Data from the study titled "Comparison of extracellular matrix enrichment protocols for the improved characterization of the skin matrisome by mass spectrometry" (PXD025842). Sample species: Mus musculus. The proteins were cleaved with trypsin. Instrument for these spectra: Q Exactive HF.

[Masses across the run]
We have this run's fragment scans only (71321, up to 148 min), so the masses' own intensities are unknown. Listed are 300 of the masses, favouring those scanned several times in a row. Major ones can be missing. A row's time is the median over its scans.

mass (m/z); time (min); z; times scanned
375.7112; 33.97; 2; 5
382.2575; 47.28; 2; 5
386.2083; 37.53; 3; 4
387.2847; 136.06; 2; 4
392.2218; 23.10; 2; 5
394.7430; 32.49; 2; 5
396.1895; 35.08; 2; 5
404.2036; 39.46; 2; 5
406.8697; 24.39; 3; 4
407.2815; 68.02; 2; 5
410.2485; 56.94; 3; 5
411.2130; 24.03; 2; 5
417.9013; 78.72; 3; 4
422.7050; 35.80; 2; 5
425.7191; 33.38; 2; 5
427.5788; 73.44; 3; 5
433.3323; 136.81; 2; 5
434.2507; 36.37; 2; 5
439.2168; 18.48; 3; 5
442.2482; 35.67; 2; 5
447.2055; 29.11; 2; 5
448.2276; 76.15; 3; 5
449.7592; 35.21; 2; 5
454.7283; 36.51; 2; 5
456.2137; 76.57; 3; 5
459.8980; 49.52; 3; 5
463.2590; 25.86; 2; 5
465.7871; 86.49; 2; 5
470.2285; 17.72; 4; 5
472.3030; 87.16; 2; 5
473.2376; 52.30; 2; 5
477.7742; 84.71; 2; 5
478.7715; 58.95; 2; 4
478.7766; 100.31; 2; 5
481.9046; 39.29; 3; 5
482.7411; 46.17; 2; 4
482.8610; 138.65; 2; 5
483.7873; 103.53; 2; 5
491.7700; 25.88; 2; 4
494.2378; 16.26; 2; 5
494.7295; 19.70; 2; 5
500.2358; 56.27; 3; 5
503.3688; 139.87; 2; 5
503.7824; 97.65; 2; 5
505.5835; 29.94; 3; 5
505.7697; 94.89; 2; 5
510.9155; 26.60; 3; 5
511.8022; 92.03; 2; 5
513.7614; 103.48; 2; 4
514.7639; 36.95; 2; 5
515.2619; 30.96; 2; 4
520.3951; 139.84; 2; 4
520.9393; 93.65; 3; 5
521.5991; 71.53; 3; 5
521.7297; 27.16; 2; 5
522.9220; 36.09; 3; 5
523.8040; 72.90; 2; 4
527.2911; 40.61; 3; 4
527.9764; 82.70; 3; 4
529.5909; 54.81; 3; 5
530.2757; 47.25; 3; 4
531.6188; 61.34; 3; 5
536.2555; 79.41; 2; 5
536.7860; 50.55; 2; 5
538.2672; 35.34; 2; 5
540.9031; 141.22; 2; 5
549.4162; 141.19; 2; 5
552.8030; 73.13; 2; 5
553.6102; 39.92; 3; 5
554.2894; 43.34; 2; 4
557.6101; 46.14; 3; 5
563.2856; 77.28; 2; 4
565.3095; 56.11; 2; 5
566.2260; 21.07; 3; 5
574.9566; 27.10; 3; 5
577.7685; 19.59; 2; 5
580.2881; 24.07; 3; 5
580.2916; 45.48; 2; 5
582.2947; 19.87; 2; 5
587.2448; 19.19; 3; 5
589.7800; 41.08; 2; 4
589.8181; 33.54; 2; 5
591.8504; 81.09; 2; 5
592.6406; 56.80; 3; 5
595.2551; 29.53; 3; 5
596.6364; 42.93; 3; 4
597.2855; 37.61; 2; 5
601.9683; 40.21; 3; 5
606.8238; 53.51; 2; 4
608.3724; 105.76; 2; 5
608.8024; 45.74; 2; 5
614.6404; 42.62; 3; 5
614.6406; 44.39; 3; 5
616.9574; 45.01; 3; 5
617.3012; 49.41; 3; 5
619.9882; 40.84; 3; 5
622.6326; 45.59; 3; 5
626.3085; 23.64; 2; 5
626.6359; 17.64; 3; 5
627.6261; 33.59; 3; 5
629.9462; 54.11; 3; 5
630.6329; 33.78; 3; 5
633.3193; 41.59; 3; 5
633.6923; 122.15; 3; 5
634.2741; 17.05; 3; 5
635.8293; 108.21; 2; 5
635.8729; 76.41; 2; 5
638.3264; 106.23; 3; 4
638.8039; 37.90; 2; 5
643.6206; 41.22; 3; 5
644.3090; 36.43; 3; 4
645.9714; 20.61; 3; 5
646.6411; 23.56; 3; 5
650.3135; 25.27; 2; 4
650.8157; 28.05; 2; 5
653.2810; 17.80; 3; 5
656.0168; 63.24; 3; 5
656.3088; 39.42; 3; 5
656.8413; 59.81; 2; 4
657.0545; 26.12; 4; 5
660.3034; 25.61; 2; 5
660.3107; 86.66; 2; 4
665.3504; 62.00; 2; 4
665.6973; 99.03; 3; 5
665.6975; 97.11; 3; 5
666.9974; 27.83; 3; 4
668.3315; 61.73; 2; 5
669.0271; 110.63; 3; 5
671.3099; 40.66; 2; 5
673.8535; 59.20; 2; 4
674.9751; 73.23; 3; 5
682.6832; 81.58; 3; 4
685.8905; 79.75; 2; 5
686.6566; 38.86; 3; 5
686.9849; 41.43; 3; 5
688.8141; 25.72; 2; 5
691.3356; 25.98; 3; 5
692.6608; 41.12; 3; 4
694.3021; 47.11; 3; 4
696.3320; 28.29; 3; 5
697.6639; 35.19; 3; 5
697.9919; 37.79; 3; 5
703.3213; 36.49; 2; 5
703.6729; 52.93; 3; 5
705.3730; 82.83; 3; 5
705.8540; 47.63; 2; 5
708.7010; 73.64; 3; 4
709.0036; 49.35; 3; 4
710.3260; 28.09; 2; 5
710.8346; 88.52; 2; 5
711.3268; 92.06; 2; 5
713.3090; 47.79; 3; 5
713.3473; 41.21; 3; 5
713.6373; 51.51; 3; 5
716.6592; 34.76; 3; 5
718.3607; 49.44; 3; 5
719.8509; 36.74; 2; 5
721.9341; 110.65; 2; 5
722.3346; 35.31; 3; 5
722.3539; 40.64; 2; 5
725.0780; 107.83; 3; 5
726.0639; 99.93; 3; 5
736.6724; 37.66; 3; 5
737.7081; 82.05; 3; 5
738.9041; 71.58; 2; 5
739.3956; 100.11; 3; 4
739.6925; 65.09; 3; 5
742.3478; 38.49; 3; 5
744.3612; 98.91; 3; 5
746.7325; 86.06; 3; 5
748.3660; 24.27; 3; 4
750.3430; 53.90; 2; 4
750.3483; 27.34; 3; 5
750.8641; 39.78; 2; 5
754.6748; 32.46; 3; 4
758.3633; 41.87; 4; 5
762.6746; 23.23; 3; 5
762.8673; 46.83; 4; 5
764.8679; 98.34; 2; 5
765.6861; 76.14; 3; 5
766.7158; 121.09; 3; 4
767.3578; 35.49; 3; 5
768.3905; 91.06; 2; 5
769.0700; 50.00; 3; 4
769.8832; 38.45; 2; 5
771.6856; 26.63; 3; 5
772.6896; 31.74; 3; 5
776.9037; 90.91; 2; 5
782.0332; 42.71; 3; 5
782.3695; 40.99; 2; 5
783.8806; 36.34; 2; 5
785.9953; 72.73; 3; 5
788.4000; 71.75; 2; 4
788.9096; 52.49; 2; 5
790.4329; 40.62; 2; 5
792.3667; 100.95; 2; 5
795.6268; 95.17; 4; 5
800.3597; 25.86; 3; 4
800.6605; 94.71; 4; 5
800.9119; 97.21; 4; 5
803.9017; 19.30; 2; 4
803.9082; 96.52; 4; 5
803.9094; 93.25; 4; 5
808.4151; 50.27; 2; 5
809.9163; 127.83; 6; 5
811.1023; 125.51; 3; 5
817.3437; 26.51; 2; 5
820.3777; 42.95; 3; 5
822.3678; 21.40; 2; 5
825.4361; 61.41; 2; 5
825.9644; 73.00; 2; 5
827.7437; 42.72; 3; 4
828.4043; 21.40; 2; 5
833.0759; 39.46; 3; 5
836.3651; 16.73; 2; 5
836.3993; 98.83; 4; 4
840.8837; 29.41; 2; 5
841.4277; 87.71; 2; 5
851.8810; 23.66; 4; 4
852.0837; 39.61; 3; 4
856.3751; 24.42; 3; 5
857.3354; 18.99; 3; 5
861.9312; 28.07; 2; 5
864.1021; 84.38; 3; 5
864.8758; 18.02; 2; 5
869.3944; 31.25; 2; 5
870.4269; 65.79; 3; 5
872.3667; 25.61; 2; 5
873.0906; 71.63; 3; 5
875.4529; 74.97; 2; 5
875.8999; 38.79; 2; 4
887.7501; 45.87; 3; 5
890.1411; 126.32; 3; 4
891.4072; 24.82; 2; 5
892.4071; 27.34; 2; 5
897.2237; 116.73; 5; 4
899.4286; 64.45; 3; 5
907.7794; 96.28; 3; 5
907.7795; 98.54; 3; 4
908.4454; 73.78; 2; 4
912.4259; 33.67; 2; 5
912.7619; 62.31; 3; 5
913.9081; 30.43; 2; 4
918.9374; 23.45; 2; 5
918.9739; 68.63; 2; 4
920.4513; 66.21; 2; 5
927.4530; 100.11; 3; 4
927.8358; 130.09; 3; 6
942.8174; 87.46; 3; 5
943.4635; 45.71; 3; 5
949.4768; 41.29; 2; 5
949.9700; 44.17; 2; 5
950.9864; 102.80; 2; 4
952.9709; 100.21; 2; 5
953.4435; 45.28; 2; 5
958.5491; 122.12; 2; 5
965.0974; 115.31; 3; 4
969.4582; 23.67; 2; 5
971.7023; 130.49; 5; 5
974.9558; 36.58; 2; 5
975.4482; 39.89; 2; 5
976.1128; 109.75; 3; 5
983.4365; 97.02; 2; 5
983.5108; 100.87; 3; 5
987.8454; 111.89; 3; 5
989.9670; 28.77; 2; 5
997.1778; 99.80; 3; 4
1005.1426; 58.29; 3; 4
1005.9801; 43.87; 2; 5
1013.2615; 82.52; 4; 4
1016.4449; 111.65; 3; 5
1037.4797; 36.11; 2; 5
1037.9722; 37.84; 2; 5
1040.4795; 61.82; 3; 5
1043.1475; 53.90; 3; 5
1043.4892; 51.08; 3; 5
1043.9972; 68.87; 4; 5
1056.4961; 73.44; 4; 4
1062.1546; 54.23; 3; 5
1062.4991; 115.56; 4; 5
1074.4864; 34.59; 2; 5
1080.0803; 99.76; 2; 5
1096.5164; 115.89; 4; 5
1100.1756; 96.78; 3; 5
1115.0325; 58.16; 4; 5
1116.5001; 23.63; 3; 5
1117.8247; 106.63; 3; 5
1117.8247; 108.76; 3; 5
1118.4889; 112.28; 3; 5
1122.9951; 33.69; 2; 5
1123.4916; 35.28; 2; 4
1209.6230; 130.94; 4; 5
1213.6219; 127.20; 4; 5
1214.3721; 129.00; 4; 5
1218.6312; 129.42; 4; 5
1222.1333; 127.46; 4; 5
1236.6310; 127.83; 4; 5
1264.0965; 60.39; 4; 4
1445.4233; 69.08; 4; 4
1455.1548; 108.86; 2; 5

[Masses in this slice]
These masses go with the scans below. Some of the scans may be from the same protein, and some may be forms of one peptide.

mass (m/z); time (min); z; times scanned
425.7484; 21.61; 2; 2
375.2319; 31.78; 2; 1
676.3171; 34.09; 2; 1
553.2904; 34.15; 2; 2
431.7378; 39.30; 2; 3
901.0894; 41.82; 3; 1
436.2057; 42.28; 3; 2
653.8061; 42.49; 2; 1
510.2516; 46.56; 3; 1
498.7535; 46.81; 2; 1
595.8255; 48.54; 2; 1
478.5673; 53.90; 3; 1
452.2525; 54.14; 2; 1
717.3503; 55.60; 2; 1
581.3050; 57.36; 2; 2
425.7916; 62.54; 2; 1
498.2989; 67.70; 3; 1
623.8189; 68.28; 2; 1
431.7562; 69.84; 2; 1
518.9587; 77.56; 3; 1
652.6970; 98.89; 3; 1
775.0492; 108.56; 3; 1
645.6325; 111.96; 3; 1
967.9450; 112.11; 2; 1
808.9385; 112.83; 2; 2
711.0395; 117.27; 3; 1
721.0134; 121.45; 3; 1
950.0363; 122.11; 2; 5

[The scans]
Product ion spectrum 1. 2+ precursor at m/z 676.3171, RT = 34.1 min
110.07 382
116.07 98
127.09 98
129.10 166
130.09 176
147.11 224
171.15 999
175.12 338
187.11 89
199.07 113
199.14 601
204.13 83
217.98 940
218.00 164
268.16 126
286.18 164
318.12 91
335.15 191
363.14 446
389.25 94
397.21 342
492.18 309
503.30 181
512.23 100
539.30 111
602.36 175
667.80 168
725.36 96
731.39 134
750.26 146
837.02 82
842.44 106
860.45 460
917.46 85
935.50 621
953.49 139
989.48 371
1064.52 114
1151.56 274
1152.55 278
Peptide: (-17.03)-QNHEEEVNTLR 99%
What each peak is: imm. H at 110.07 | y1 at 175.12 | a3 at 335.15 | b3 at 363.14 | y3 at 389.25 | b4 at 492.18 | y4 at 503.30 | y5 at 602.36 | parent-NH3++ at 667.80 | y6 at 731.39 | b6 at 750.26 | y7-H2O at 842.44 | y7 at 860.45 | y8 at 989.48

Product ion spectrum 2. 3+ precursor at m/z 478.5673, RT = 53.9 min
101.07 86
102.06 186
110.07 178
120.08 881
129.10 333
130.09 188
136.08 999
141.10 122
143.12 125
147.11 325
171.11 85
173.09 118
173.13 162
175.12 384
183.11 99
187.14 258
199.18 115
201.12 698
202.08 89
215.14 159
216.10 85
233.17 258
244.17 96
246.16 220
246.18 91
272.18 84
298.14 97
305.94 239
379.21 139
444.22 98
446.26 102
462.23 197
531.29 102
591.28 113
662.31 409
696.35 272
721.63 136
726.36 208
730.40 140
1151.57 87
Peptide: NSLENTLAESEAR 99%
What each peak is: imm. E at 102.06 | y1 at 175.12 | b2 at 202.08 | y2 at 246.16 | b3-NH3 at 298.14 | y4 at 462.23 | y5 at 591.28 | y6 at 662.31

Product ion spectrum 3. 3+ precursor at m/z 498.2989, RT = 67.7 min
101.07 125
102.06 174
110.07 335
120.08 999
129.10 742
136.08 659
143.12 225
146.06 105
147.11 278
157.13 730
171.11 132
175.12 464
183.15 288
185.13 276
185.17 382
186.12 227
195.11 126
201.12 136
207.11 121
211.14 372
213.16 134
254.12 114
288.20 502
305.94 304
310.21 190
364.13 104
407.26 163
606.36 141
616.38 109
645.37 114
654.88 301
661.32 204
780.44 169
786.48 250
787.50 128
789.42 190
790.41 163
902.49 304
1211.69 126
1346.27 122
Peptide: LAPPLVIKEDEIR 99%
What each peak is: imm. E at 102.06 | a2 at 157.13 | y1 at 175.12 | b2 at 185.13 | y2 at 288.20 | int. PLV at 310.21 | int. PPLV at 407.26 | y10++ at 606.36 | y11++ at 654.88 | y5 at 661.32 | y6 at 789.42 | y7 at 902.49 | y10 at 1211.69

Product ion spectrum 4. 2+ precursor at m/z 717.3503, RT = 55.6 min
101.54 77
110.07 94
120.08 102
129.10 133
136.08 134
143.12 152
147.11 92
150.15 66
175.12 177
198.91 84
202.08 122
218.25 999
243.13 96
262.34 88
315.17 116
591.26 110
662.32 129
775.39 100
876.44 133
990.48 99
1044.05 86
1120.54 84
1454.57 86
Same neutral mass as scan 2, in a different charge state, but 2 min later. Shared peaks include that scan's b2, y1, y5 and y6.
Peptide: NSLENTLAESEAR 99%
What each peak is: y1 at 175.12 | b2 at 202.08 | b3 at 315.17 | y5 at 591.26 | y6 at 662.32 | y7 at 775.39 | y8 at 876.44 | y9 at 990.48

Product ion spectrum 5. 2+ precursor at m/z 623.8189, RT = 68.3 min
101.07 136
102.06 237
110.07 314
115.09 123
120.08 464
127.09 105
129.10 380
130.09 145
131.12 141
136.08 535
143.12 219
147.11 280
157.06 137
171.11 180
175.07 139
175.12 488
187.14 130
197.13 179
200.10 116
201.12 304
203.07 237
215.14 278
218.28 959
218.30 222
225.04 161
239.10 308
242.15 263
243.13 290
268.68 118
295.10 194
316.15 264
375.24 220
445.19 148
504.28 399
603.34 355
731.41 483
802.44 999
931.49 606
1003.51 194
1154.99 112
Peptide: SDLEAQVESLR 99%
What each peak is: imm. Q at 101.07 | imm. E at 102.06 | a2 at 175.07 | y1 at 175.12 | b2 at 203.07 | b3 at 316.15 | y3 at 375.24 | b4 at 445.19 | y4 at 504.28 | y5 at 603.34 | y6 at 731.41 | y7 at 802.44 | y8 at 931.49

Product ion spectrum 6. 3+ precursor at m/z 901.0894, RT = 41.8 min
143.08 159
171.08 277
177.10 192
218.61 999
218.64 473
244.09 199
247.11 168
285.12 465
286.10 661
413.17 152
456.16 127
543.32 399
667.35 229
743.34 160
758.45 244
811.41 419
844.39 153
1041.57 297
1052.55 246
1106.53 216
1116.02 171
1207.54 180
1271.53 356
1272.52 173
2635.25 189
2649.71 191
Peptide: not identified

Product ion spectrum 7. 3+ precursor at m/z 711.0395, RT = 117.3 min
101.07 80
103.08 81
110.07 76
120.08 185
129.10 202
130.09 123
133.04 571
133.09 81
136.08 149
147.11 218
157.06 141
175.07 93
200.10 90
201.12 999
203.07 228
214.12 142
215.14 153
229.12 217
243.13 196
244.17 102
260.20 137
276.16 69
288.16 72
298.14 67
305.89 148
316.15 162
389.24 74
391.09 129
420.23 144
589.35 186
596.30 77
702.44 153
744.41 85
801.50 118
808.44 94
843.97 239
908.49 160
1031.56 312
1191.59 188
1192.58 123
Peptide: SDLEAQVESLRQELLC(+57.02)LK 90%
What each peak is: imm. Q at 101.07 | y1-H2O at 129.10 | y1-NH3 at 130.09 | imm. C(cam) at 133.04 | y1 at 147.11 | a2 at 175.07 | b2 at 203.07 | y2 at 260.20 | a3 at 288.16 | b3-H2O at 298.14 | b3 at 316.15 | y3 at 420.23 | y12++ at 744.41 | y14++ at 843.97 | y15++ at 908.49

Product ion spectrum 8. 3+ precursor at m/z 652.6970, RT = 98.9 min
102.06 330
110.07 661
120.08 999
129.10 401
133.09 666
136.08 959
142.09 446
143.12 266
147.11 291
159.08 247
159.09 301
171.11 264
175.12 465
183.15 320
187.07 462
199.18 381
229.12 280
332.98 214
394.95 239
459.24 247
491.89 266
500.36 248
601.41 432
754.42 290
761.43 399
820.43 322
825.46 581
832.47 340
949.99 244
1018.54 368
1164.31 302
Peptide: LIHFSGVALGEAC(+57.02)TIVLR 90%
What each peak is: imm. E at 102.06 | imm. H at 110.07 | imm. F at 120.08 | int. VA-CO at 143.12 | int. GE-CO at 159.08 | int. VA at 171.11 | y1 at 175.12 | int. GE at 187.07 | a2 at 199.18 | y4 at 500.36 | y5 at 601.41 | b7 at 754.42 | y6 at 761.43 | b8 at 825.46 | y7 at 832.47 | y9 at 1018.54

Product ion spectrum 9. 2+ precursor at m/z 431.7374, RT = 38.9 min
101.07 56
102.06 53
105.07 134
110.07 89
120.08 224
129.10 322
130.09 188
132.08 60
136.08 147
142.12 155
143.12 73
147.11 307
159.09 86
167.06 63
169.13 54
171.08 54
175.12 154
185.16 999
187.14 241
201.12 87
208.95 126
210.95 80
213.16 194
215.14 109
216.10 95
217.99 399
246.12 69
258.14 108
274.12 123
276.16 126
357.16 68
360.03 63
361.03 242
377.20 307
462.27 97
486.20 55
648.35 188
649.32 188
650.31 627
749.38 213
Peptide: IVSWTEK 99%
What each peak is: imm. E at 102.06 | y1-H2O at 129.10 | y1-NH3 at 130.09 | y1 at 147.11 | imm. W at 159.09 | a2 at 185.16 | b2 at 213.16 | int. SW-CO at 246.12 | y2-H2O at 258.14 | int. SW at 274.12 | y2 at 276.16 | y3 at 377.20 | y5 at 650.31 | y6 at 749.38

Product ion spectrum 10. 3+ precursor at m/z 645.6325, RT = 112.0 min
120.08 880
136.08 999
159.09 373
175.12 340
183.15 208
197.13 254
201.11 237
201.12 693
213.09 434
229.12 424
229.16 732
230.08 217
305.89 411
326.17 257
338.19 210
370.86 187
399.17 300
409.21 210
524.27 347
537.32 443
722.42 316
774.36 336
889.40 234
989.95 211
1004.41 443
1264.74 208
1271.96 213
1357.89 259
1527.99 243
Peptide: VEYPDLTIDDSYWYR 99%
What each peak is: imm. Y at 136.08 | imm. W at 159.09 | y1 at 175.12 | a2 at 201.12 | int. PD at 213.09 | b2 at 229.12 | int. PDL at 326.17 | y2 at 338.19 | y3 at 524.27 | y5 at 774.36 | y6 at 889.40 | y7 at 1004.41

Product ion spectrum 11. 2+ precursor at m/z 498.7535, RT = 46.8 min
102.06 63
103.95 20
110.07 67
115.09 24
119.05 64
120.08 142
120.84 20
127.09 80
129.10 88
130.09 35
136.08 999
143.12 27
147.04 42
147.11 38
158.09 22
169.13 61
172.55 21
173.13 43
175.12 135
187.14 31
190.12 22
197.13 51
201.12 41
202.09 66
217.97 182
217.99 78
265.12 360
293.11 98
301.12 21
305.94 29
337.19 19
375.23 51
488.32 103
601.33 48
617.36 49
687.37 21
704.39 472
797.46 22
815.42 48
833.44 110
Peptide: YESELSLR 99%
What each peak is: imm. E at 102.06 | imm. Y at 136.08 | y1-NH3 at 158.09 | int. LS-CO at 173.13 | y1 at 175.12 | int. LS at 201.12 | a2 at 265.12 | b2 at 293.11 | y3 at 375.23 | y4 at 488.32 | y5 at 617.36 | y6-NH3 at 687.37 | y6 at 704.39 | y7-H2O at 815.42 | y7 at 833.44

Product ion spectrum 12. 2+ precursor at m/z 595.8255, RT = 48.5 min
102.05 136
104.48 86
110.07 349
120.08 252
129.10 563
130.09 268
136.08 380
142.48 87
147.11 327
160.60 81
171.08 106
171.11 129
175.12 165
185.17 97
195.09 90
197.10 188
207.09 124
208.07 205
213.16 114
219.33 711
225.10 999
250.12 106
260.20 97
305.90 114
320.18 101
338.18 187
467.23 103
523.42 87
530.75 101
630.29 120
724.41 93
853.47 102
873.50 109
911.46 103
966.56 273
Peptide: SHLEYLSTLK 99%
What each peak is: imm. E at 102.05 | imm. H at 110.07 | y1-H2O at 129.10 | y1-NH3 at 130.09 | imm. Y at 136.08 | y1 at 147.11 | a2 at 197.10 | b2-H2O at 207.09 | b2 at 225.10 | y2 at 260.20 | b3 at 338.18 | b4 at 467.23 | b5 at 630.29 | y7 at 853.47 | y8 at 966.56

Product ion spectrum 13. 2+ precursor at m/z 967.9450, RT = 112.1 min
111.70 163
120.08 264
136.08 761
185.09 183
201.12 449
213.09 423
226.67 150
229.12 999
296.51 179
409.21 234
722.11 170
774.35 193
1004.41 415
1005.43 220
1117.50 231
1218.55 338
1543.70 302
The same neutral mass as scan 10, in a different charge state and at about the same time. Recurring here: that scan's b2, y5 and y7.
Peptide: VEYPDLTIDDSYWYR 90%
What each peak is: imm. Y at 136.08 | int. PD-CO at 185.09 | a2 at 201.12 | int. PD at 213.09 | b2 at 229.12 | y5 at 774.35 | y7 at 1004.41 | y8 at 1117.50 | y9 at 1218.55 | y12 at 1543.70

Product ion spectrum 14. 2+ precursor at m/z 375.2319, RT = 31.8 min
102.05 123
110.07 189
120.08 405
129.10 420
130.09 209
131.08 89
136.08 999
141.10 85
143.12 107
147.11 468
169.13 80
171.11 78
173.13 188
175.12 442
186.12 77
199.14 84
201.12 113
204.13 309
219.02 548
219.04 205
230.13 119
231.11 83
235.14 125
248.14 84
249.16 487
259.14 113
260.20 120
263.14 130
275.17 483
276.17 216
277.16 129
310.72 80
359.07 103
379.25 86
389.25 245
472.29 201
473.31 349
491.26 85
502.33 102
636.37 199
Peptide: IYVVAGK 99%
What each peak is: y1-H2O at 129.10 | y1-NH3 at 130.09 | imm. Y at 136.08 | int. VA-CO at 143.12 | y1 at 147.11 | int. VA at 171.11 | y2-H2O at 186.12 | int. VV at 199.14 | y2 at 204.13 | int. YV-CO at 235.14 | a2 at 249.16 | b2-H2O at 259.14 | int. YV at 263.14 | y3 at 275.17 | b2 at 277.16 | y5 at 473.31 | y6 at 636.37

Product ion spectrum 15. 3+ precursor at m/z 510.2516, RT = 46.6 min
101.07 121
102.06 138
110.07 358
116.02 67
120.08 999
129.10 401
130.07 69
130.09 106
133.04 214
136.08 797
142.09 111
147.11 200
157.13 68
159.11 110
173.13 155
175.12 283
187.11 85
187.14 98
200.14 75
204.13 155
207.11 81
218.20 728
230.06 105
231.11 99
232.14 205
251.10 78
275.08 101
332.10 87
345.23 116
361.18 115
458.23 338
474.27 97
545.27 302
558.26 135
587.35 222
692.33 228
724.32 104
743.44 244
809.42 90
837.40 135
Peptide: YDSRTTIFSPEGR 99%
What each peak is: imm. E at 102.06 | imm. F at 120.08 | imm. Y at 136.08 | y1 at 175.12 | y2 at 232.14 | a2 at 251.10 | y3 at 361.18 | y4 at 458.23 | y5 at 545.27 | y6 at 692.33 | b6 at 724.32 | a7 at 809.42 | b7 at 837.40

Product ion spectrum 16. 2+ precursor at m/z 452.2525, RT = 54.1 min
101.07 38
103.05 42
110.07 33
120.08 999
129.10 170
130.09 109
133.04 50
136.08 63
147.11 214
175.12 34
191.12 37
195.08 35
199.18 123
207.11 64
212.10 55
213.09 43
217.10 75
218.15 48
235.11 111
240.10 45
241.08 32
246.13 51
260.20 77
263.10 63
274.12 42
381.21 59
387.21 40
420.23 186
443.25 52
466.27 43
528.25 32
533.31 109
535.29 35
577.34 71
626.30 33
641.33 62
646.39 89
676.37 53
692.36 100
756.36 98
Relative to scan 7, the neutral mass is about 1227.61 Da lighter. Recurring here: that scan's y1, y2 and y3.
Peptide: QELLC(+57.02)LK 99%
What each peak is: a1 at 101.07 | y1-H2O at 129.10 | y1-NH3 at 130.09 | imm. C(cam) at 133.04 | y1 at 147.11 | b2-H2O at 240.10 | b2-NH3 at 241.08 | y2 at 260.20 | int. LLC(+57.02) at 387.21 | y3 at 420.23 | parent-H2O++ at 443.25 | b4-H2O at 466.27 | y4 at 533.31 | b5-H2O at 626.30 | y5 at 646.39

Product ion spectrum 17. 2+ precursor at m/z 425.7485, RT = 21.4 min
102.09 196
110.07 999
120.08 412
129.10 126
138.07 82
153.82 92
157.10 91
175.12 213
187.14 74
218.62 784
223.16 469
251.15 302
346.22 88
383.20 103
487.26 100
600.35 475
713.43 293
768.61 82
Peptide: HLLSPQR 99%
What each peak is: imm. H at 110.07 | y1 at 175.12 | a2 at 223.16 | b2 at 251.15 | b3-H2O at 346.22 | y3-NH3 at 383.20 | y4 at 487.26 | y5 at 600.35 | y6 at 713.43

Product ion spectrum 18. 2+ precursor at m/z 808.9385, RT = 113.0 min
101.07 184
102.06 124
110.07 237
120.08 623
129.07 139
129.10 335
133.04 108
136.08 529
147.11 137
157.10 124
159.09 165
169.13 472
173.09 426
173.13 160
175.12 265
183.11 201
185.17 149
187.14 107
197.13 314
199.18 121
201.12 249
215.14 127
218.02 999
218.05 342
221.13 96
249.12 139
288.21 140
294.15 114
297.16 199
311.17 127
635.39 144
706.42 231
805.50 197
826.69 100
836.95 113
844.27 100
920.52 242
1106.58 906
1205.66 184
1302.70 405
Peptide: VTNPVGEDVASIFLR 99%
What each peak is: imm. E at 102.06 | imm. F at 120.08 | int. VG-CO at 129.10 | int. VG at 157.10 | int. PV-CO at 169.13 | a2 at 173.13 | y1 at 175.12 | b2-H2O at 183.11 | int. PV at 197.13 | b2 at 201.12 | y2 at 288.21 | b3-H2O at 297.16 | int. NPV at 311.17 | y5 at 635.39 | y6 at 706.42 | y7 at 805.50 | y8 at 920.52 | y10 at 1106.58 | y11 at 1205.66 | y12 at 1302.70

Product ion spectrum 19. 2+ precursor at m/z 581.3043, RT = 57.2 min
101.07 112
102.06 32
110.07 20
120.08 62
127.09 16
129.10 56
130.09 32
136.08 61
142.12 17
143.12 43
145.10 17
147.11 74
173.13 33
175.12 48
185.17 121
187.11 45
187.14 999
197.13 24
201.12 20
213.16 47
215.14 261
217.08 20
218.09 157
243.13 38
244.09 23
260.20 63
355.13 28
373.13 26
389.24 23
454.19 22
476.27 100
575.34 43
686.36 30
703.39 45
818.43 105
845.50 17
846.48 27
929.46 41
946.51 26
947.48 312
Peptide: TLEDQVSELK 99%
What each peak is: imm. Q at 101.07 | imm. E at 102.06 | y1-H2O at 129.10 | y1-NH3 at 130.09 | y1 at 147.11 | int. VS at 187.11 | a2 at 187.14 | b2-H2O at 197.13 | b2 at 215.14 | int. SE at 217.08 | int. LE at 243.13 | int. DQ at 244.09 | y2 at 260.20 | y3 at 389.24 | y4 at 476.27 | y5 at 575.34 | y6 at 703.39 | y7 at 818.43 | y8-H2O at 929.46 | y8 at 947.48

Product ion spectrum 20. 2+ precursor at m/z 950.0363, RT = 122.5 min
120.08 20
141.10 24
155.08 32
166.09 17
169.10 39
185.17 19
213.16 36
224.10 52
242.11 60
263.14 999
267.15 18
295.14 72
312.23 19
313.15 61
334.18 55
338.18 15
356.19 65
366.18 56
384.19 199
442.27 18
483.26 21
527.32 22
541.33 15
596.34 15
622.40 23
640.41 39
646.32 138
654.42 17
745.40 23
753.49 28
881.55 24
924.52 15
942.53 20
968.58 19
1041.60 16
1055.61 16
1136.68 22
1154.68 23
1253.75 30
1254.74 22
Peptide: AAAPVVSVPC(+57.02)IPPHRLSK 60% or none of these 40%
What each peak is: b7 at 596.34

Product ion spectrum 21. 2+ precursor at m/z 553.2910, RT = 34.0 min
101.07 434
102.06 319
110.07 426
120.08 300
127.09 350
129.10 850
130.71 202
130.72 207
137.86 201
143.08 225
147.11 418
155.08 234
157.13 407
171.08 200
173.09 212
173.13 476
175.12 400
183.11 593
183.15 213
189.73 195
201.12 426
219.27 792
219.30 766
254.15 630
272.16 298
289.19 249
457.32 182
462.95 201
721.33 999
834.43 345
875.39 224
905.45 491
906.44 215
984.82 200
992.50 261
Peptide: LSAITN(+0.98)DTAAK 90%
What each peak is: y1-H2O at 129.10 | y1 at 147.11 | a2 at 173.13 | b2-H2O at 183.11 | b2 at 201.12 | b3-H2O at 254.15 | b3 at 272.16 | y3 at 289.19 | y7 at 721.33 | y8 at 834.43 | y9 at 905.45 | y10 at 992.50

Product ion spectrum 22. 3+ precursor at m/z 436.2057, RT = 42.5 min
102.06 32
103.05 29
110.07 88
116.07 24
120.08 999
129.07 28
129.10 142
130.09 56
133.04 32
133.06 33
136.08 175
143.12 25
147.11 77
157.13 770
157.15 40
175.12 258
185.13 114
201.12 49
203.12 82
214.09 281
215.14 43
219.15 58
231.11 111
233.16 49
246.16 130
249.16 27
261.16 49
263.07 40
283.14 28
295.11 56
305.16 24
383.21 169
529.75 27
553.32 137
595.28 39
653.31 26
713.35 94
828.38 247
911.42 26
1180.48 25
Peptide: AIFM(+15.99)DC(+57.02)GIHAR 99%
What each peak is: imm. H at 110.07 | imm. F at 120.08 | imm. C(cam) at 133.04 | a2 at 157.13 | y1 at 175.12 | b2 at 185.13 | int. IF-CO at 233.16 | y2 at 246.16 | int. IF at 261.16 | int. M(+15.99)D at 263.07 | int. FM(+15.99) at 295.11 | y3 at 383.21 | y5 at 553.32 | y6 at 713.35 | y7 at 828.38 | y8-CH4SO at 911.42

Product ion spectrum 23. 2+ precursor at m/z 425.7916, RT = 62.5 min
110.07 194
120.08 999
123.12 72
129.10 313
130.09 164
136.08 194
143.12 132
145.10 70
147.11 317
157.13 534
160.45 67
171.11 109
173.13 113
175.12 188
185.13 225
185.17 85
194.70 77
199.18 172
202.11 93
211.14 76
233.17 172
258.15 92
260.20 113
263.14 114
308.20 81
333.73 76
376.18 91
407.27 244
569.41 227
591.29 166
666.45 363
Relative to scan 3, the neutral mass is about 642.31 Da lighter. Shared peaks include that scan's b2. Shifted by that mass, divided by the ion's charge: scan 3's y6 to 147.11 (y1 here), y11++ to 333.73 (y6++ here).
Peptide: LAPPLVIK 98%
What each peak is: y1-H2O at 129.10 | y1-NH3 at 130.09 | y1 at 147.11 | a2 at 157.13 | b2 at 185.13 | y2 at 260.20 | int. PPL at 308.20 | y6++ at 333.73 | int. PPLV at 407.27 | y5 at 569.41 | y6 at 666.45

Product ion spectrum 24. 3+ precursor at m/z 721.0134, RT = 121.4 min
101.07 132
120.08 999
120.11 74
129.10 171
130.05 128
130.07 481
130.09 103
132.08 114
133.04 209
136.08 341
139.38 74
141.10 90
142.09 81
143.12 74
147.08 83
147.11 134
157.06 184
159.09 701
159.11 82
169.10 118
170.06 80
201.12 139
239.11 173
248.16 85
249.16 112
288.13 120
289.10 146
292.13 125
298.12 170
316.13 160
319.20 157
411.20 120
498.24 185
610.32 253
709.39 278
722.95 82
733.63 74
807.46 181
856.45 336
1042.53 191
Peptide: EWISPAFC(+57.02)QWFVYQATK 99%
What each peak is: imm. Q at 101.07 | imm. F at 120.08 | y1-H2O at 129.10 | y1-NH3 at 130.09 | imm. C(cam) at 133.04 | imm. Y at 136.08 | int. PA-CO at 141.10 | y1 at 147.11 | imm. W at 159.09 | int. PA at 169.10 | int. IS at 201.12 | y2 at 248.16 | a2 at 288.13 | int. C(+57.02)Q at 289.10 | int. YQ at 292.13 | b2-H2O at 298.12 | b2 at 316.13 | y3 at 319.20 | b3-H2O at 411.20 | b4-H2O at 498.24 | y5 at 610.32 | y6 at 709.39 | y7 at 856.45 | y8 at 1042.53

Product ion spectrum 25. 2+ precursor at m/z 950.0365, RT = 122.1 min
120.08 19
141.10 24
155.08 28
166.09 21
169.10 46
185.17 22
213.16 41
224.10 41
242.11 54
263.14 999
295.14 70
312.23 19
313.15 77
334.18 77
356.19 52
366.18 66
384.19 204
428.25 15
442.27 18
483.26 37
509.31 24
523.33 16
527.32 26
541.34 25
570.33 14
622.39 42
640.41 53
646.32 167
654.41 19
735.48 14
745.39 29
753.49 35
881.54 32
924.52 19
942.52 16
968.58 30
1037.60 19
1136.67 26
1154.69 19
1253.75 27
Peptide: AAAPVVSVPC(+57.02)IPPHRLSK 60% or none of these 40%
What each peak is: b6 at 509.31

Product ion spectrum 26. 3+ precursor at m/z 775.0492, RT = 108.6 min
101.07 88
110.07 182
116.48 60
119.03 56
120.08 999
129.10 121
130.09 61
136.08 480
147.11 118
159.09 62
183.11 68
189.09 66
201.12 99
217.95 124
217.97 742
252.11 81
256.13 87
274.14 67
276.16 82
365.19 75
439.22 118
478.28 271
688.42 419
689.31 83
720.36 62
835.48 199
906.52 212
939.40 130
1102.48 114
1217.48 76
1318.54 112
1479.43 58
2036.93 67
Peptide: HNIIPIFAVTN(+0.98)YSYSYYEK 90%
What each peak is: imm. H at 110.07 | imm. F at 120.08 | y1-H2O at 129.10 | y1-NH3 at 130.09 | imm. Y at 136.08 | y1 at 147.11 | int. VT-H2O at 183.11 | int. VT at 201.12 | b2 at 252.11 | y2 at 276.16 | b3 at 365.19 | y3 at 439.22 | b4 at 478.28 | b6 at 688.42 | y5 at 689.31 | b7 at 835.48 | b8 at 906.52 | y7 at 939.40 | y8 at 1102.48 | y9 at 1217.48 | y10 at 1318.54

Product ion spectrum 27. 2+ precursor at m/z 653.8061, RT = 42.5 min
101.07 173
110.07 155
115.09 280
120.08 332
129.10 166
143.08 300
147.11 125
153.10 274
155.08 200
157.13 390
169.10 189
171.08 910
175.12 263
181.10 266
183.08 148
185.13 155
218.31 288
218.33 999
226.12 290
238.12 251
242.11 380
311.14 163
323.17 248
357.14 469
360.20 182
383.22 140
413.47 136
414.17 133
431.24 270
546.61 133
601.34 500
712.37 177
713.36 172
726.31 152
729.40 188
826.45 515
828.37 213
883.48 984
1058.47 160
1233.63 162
Same neutral mass as scan 22, at another charge and at about the same time. Shared peaks include that scan's b2, y1, y3 and y6.
Peptide: AIFM(+15.99)DC(+57.02)GIHAR 99%
What each peak is: imm. H at 110.07 | imm. F at 120.08 | a2 at 157.13 | y1 at 175.12 | b2 at 185.13 | y3 at 383.22 | y6 at 713.36

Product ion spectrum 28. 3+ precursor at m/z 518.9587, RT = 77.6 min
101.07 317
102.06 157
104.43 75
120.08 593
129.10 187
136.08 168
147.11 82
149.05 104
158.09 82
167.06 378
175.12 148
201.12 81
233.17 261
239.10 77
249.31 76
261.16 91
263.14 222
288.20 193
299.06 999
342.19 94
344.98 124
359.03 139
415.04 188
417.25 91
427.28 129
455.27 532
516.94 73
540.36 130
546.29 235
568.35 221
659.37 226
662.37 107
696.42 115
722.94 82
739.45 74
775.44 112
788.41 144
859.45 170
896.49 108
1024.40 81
Peptide: RANLLQAEIEELR 99%
What each peak is: imm. Q at 101.07 | imm. E at 102.06 | y1-NH3 at 158.09 | y1 at 175.12 | y2 at 288.20 | b3 at 342.19 | y3 at 417.25 | a4 at 427.28 | b4 at 455.27 | a5 at 540.36 | y4 at 546.29 | b5 at 568.35 | y5 at 659.37 | b6 at 696.42 | y6 at 788.41 | y7 at 859.45 | b8 at 896.49

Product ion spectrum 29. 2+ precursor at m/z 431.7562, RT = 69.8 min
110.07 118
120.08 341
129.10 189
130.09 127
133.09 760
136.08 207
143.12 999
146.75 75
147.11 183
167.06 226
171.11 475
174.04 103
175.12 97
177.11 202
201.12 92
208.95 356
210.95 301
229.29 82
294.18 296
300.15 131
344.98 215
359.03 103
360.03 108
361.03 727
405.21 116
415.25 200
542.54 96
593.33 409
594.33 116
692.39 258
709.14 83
Peptide: GLVGIEFK 80% or none of these 20%
What each peak is: imm. F at 120.08 | y1-H2O at 129.10 | y1-NH3 at 130.09 | a2 at 143.12 | y1 at 147.11 | b2 at 171.11 | y2 at 294.18 | int. GIE at 300.15 | y3-H2O at 405.21 | y5 at 593.33 | y6 at 692.39

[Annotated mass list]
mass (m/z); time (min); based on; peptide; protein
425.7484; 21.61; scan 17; HLLSPQR; Lama2
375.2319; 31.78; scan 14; IYVVAGK; Klhl41
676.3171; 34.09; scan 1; (-17.03)-QNHEEEVNTLR; Krt33b (or a close relative)
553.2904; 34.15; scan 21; LSAITN(+0.98)DTAAK; Lama2
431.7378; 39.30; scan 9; IVSWTEK; Cpa3
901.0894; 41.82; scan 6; not assigned; -
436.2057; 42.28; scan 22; AIFM(+15.99)DC(+57.02)GIHAR; Cpa3
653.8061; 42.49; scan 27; AIFM(+15.99)DC(+57.02)GIHAR; Cpa3
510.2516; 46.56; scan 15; YDSRTTIFSPEGR; Psma4
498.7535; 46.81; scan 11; YESELSLR; Krt33b (or a close relative)
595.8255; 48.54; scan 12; SHLEYLSTLK; Slc3a2
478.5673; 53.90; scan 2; NSLENTLAESEAR; Krt33b (or a close relative)
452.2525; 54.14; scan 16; QELLC(+57.02)LK; Krt33b (or a close relative)
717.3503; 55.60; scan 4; NSLENTLAESEAR; Krt33b (or a close relative)
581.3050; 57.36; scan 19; TLEDQVSELK; Myh1 (or a close relative)
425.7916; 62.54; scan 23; LAPPLVIK; Oat
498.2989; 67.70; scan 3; LAPPLVIKEDEIR; Oat
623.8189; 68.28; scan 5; SDLEAQVESLR; Krt33b (or a close relative)
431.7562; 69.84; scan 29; GLVGIEFK (uncertain); Dsp, if the peptide is right
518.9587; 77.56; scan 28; RANLLQAEIEELR; Myh1 (or a close relative)
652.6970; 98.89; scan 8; LIHFSGVALGEAC(+57.02)TIVLR; Cct2
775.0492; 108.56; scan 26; HNIIPIFAVTN(+0.98)YSYSYYEK; Itgb4
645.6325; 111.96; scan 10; VEYPDLTIDDSYWYR; Lama2
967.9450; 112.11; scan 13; VEYPDLTIDDSYWYR; Lama2
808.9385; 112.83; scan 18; VTNPVGEDVASIFLR; Mybpc2
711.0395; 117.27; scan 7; SDLEAQVESLRQELLC(+57.02)LK; Krt33b (or a close relative)
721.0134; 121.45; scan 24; EWISPAFC(+57.02)QWFVYQATK; Cpa3
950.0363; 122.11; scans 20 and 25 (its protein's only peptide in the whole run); AAAPVVSVPC(+57.02)IPPHRLSK (uncertain); Brpf1, if the peptide is right (rests on one peptide)

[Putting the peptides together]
- Scans 1, 2, 4, 5, 7, 11 and 16: 6 peptides of Keratin, type I cuticular Ha3-II (Krt33b, Q61897). These scans cover residues 145-152, 174-202 and 294-306 of its 404 residues. 2 of the peptides could also come from a close relative.
- Scans 3 and 23: 2 peptides of Ornithine aminotransferase, mitochondrial (Oat, P29758). These scans cover residues 414-426 of its 439 residues.
- Scans 9, 22, 24 and 27: 3 peptides of Mast cell carboxypeptidase A (Cpa3, P15089). These scans cover residues 125-131 and 168-195 of its 417 residues.
- Scans 10, 13, 17 and 21: 3 peptides of Laminin subunit alpha-2 (Lama2, Q60675). These scans cover residues 1617-1623, 2019-2029 and 2213-2227 of its 3118 residues.
- Scans 19 and 28: 2 peptides of Myosin-1 (Myh1, Q5SX40). These scans cover residues 1258-1267 and 1684-1696 of its 1942 residues. Each could also come from a close relative.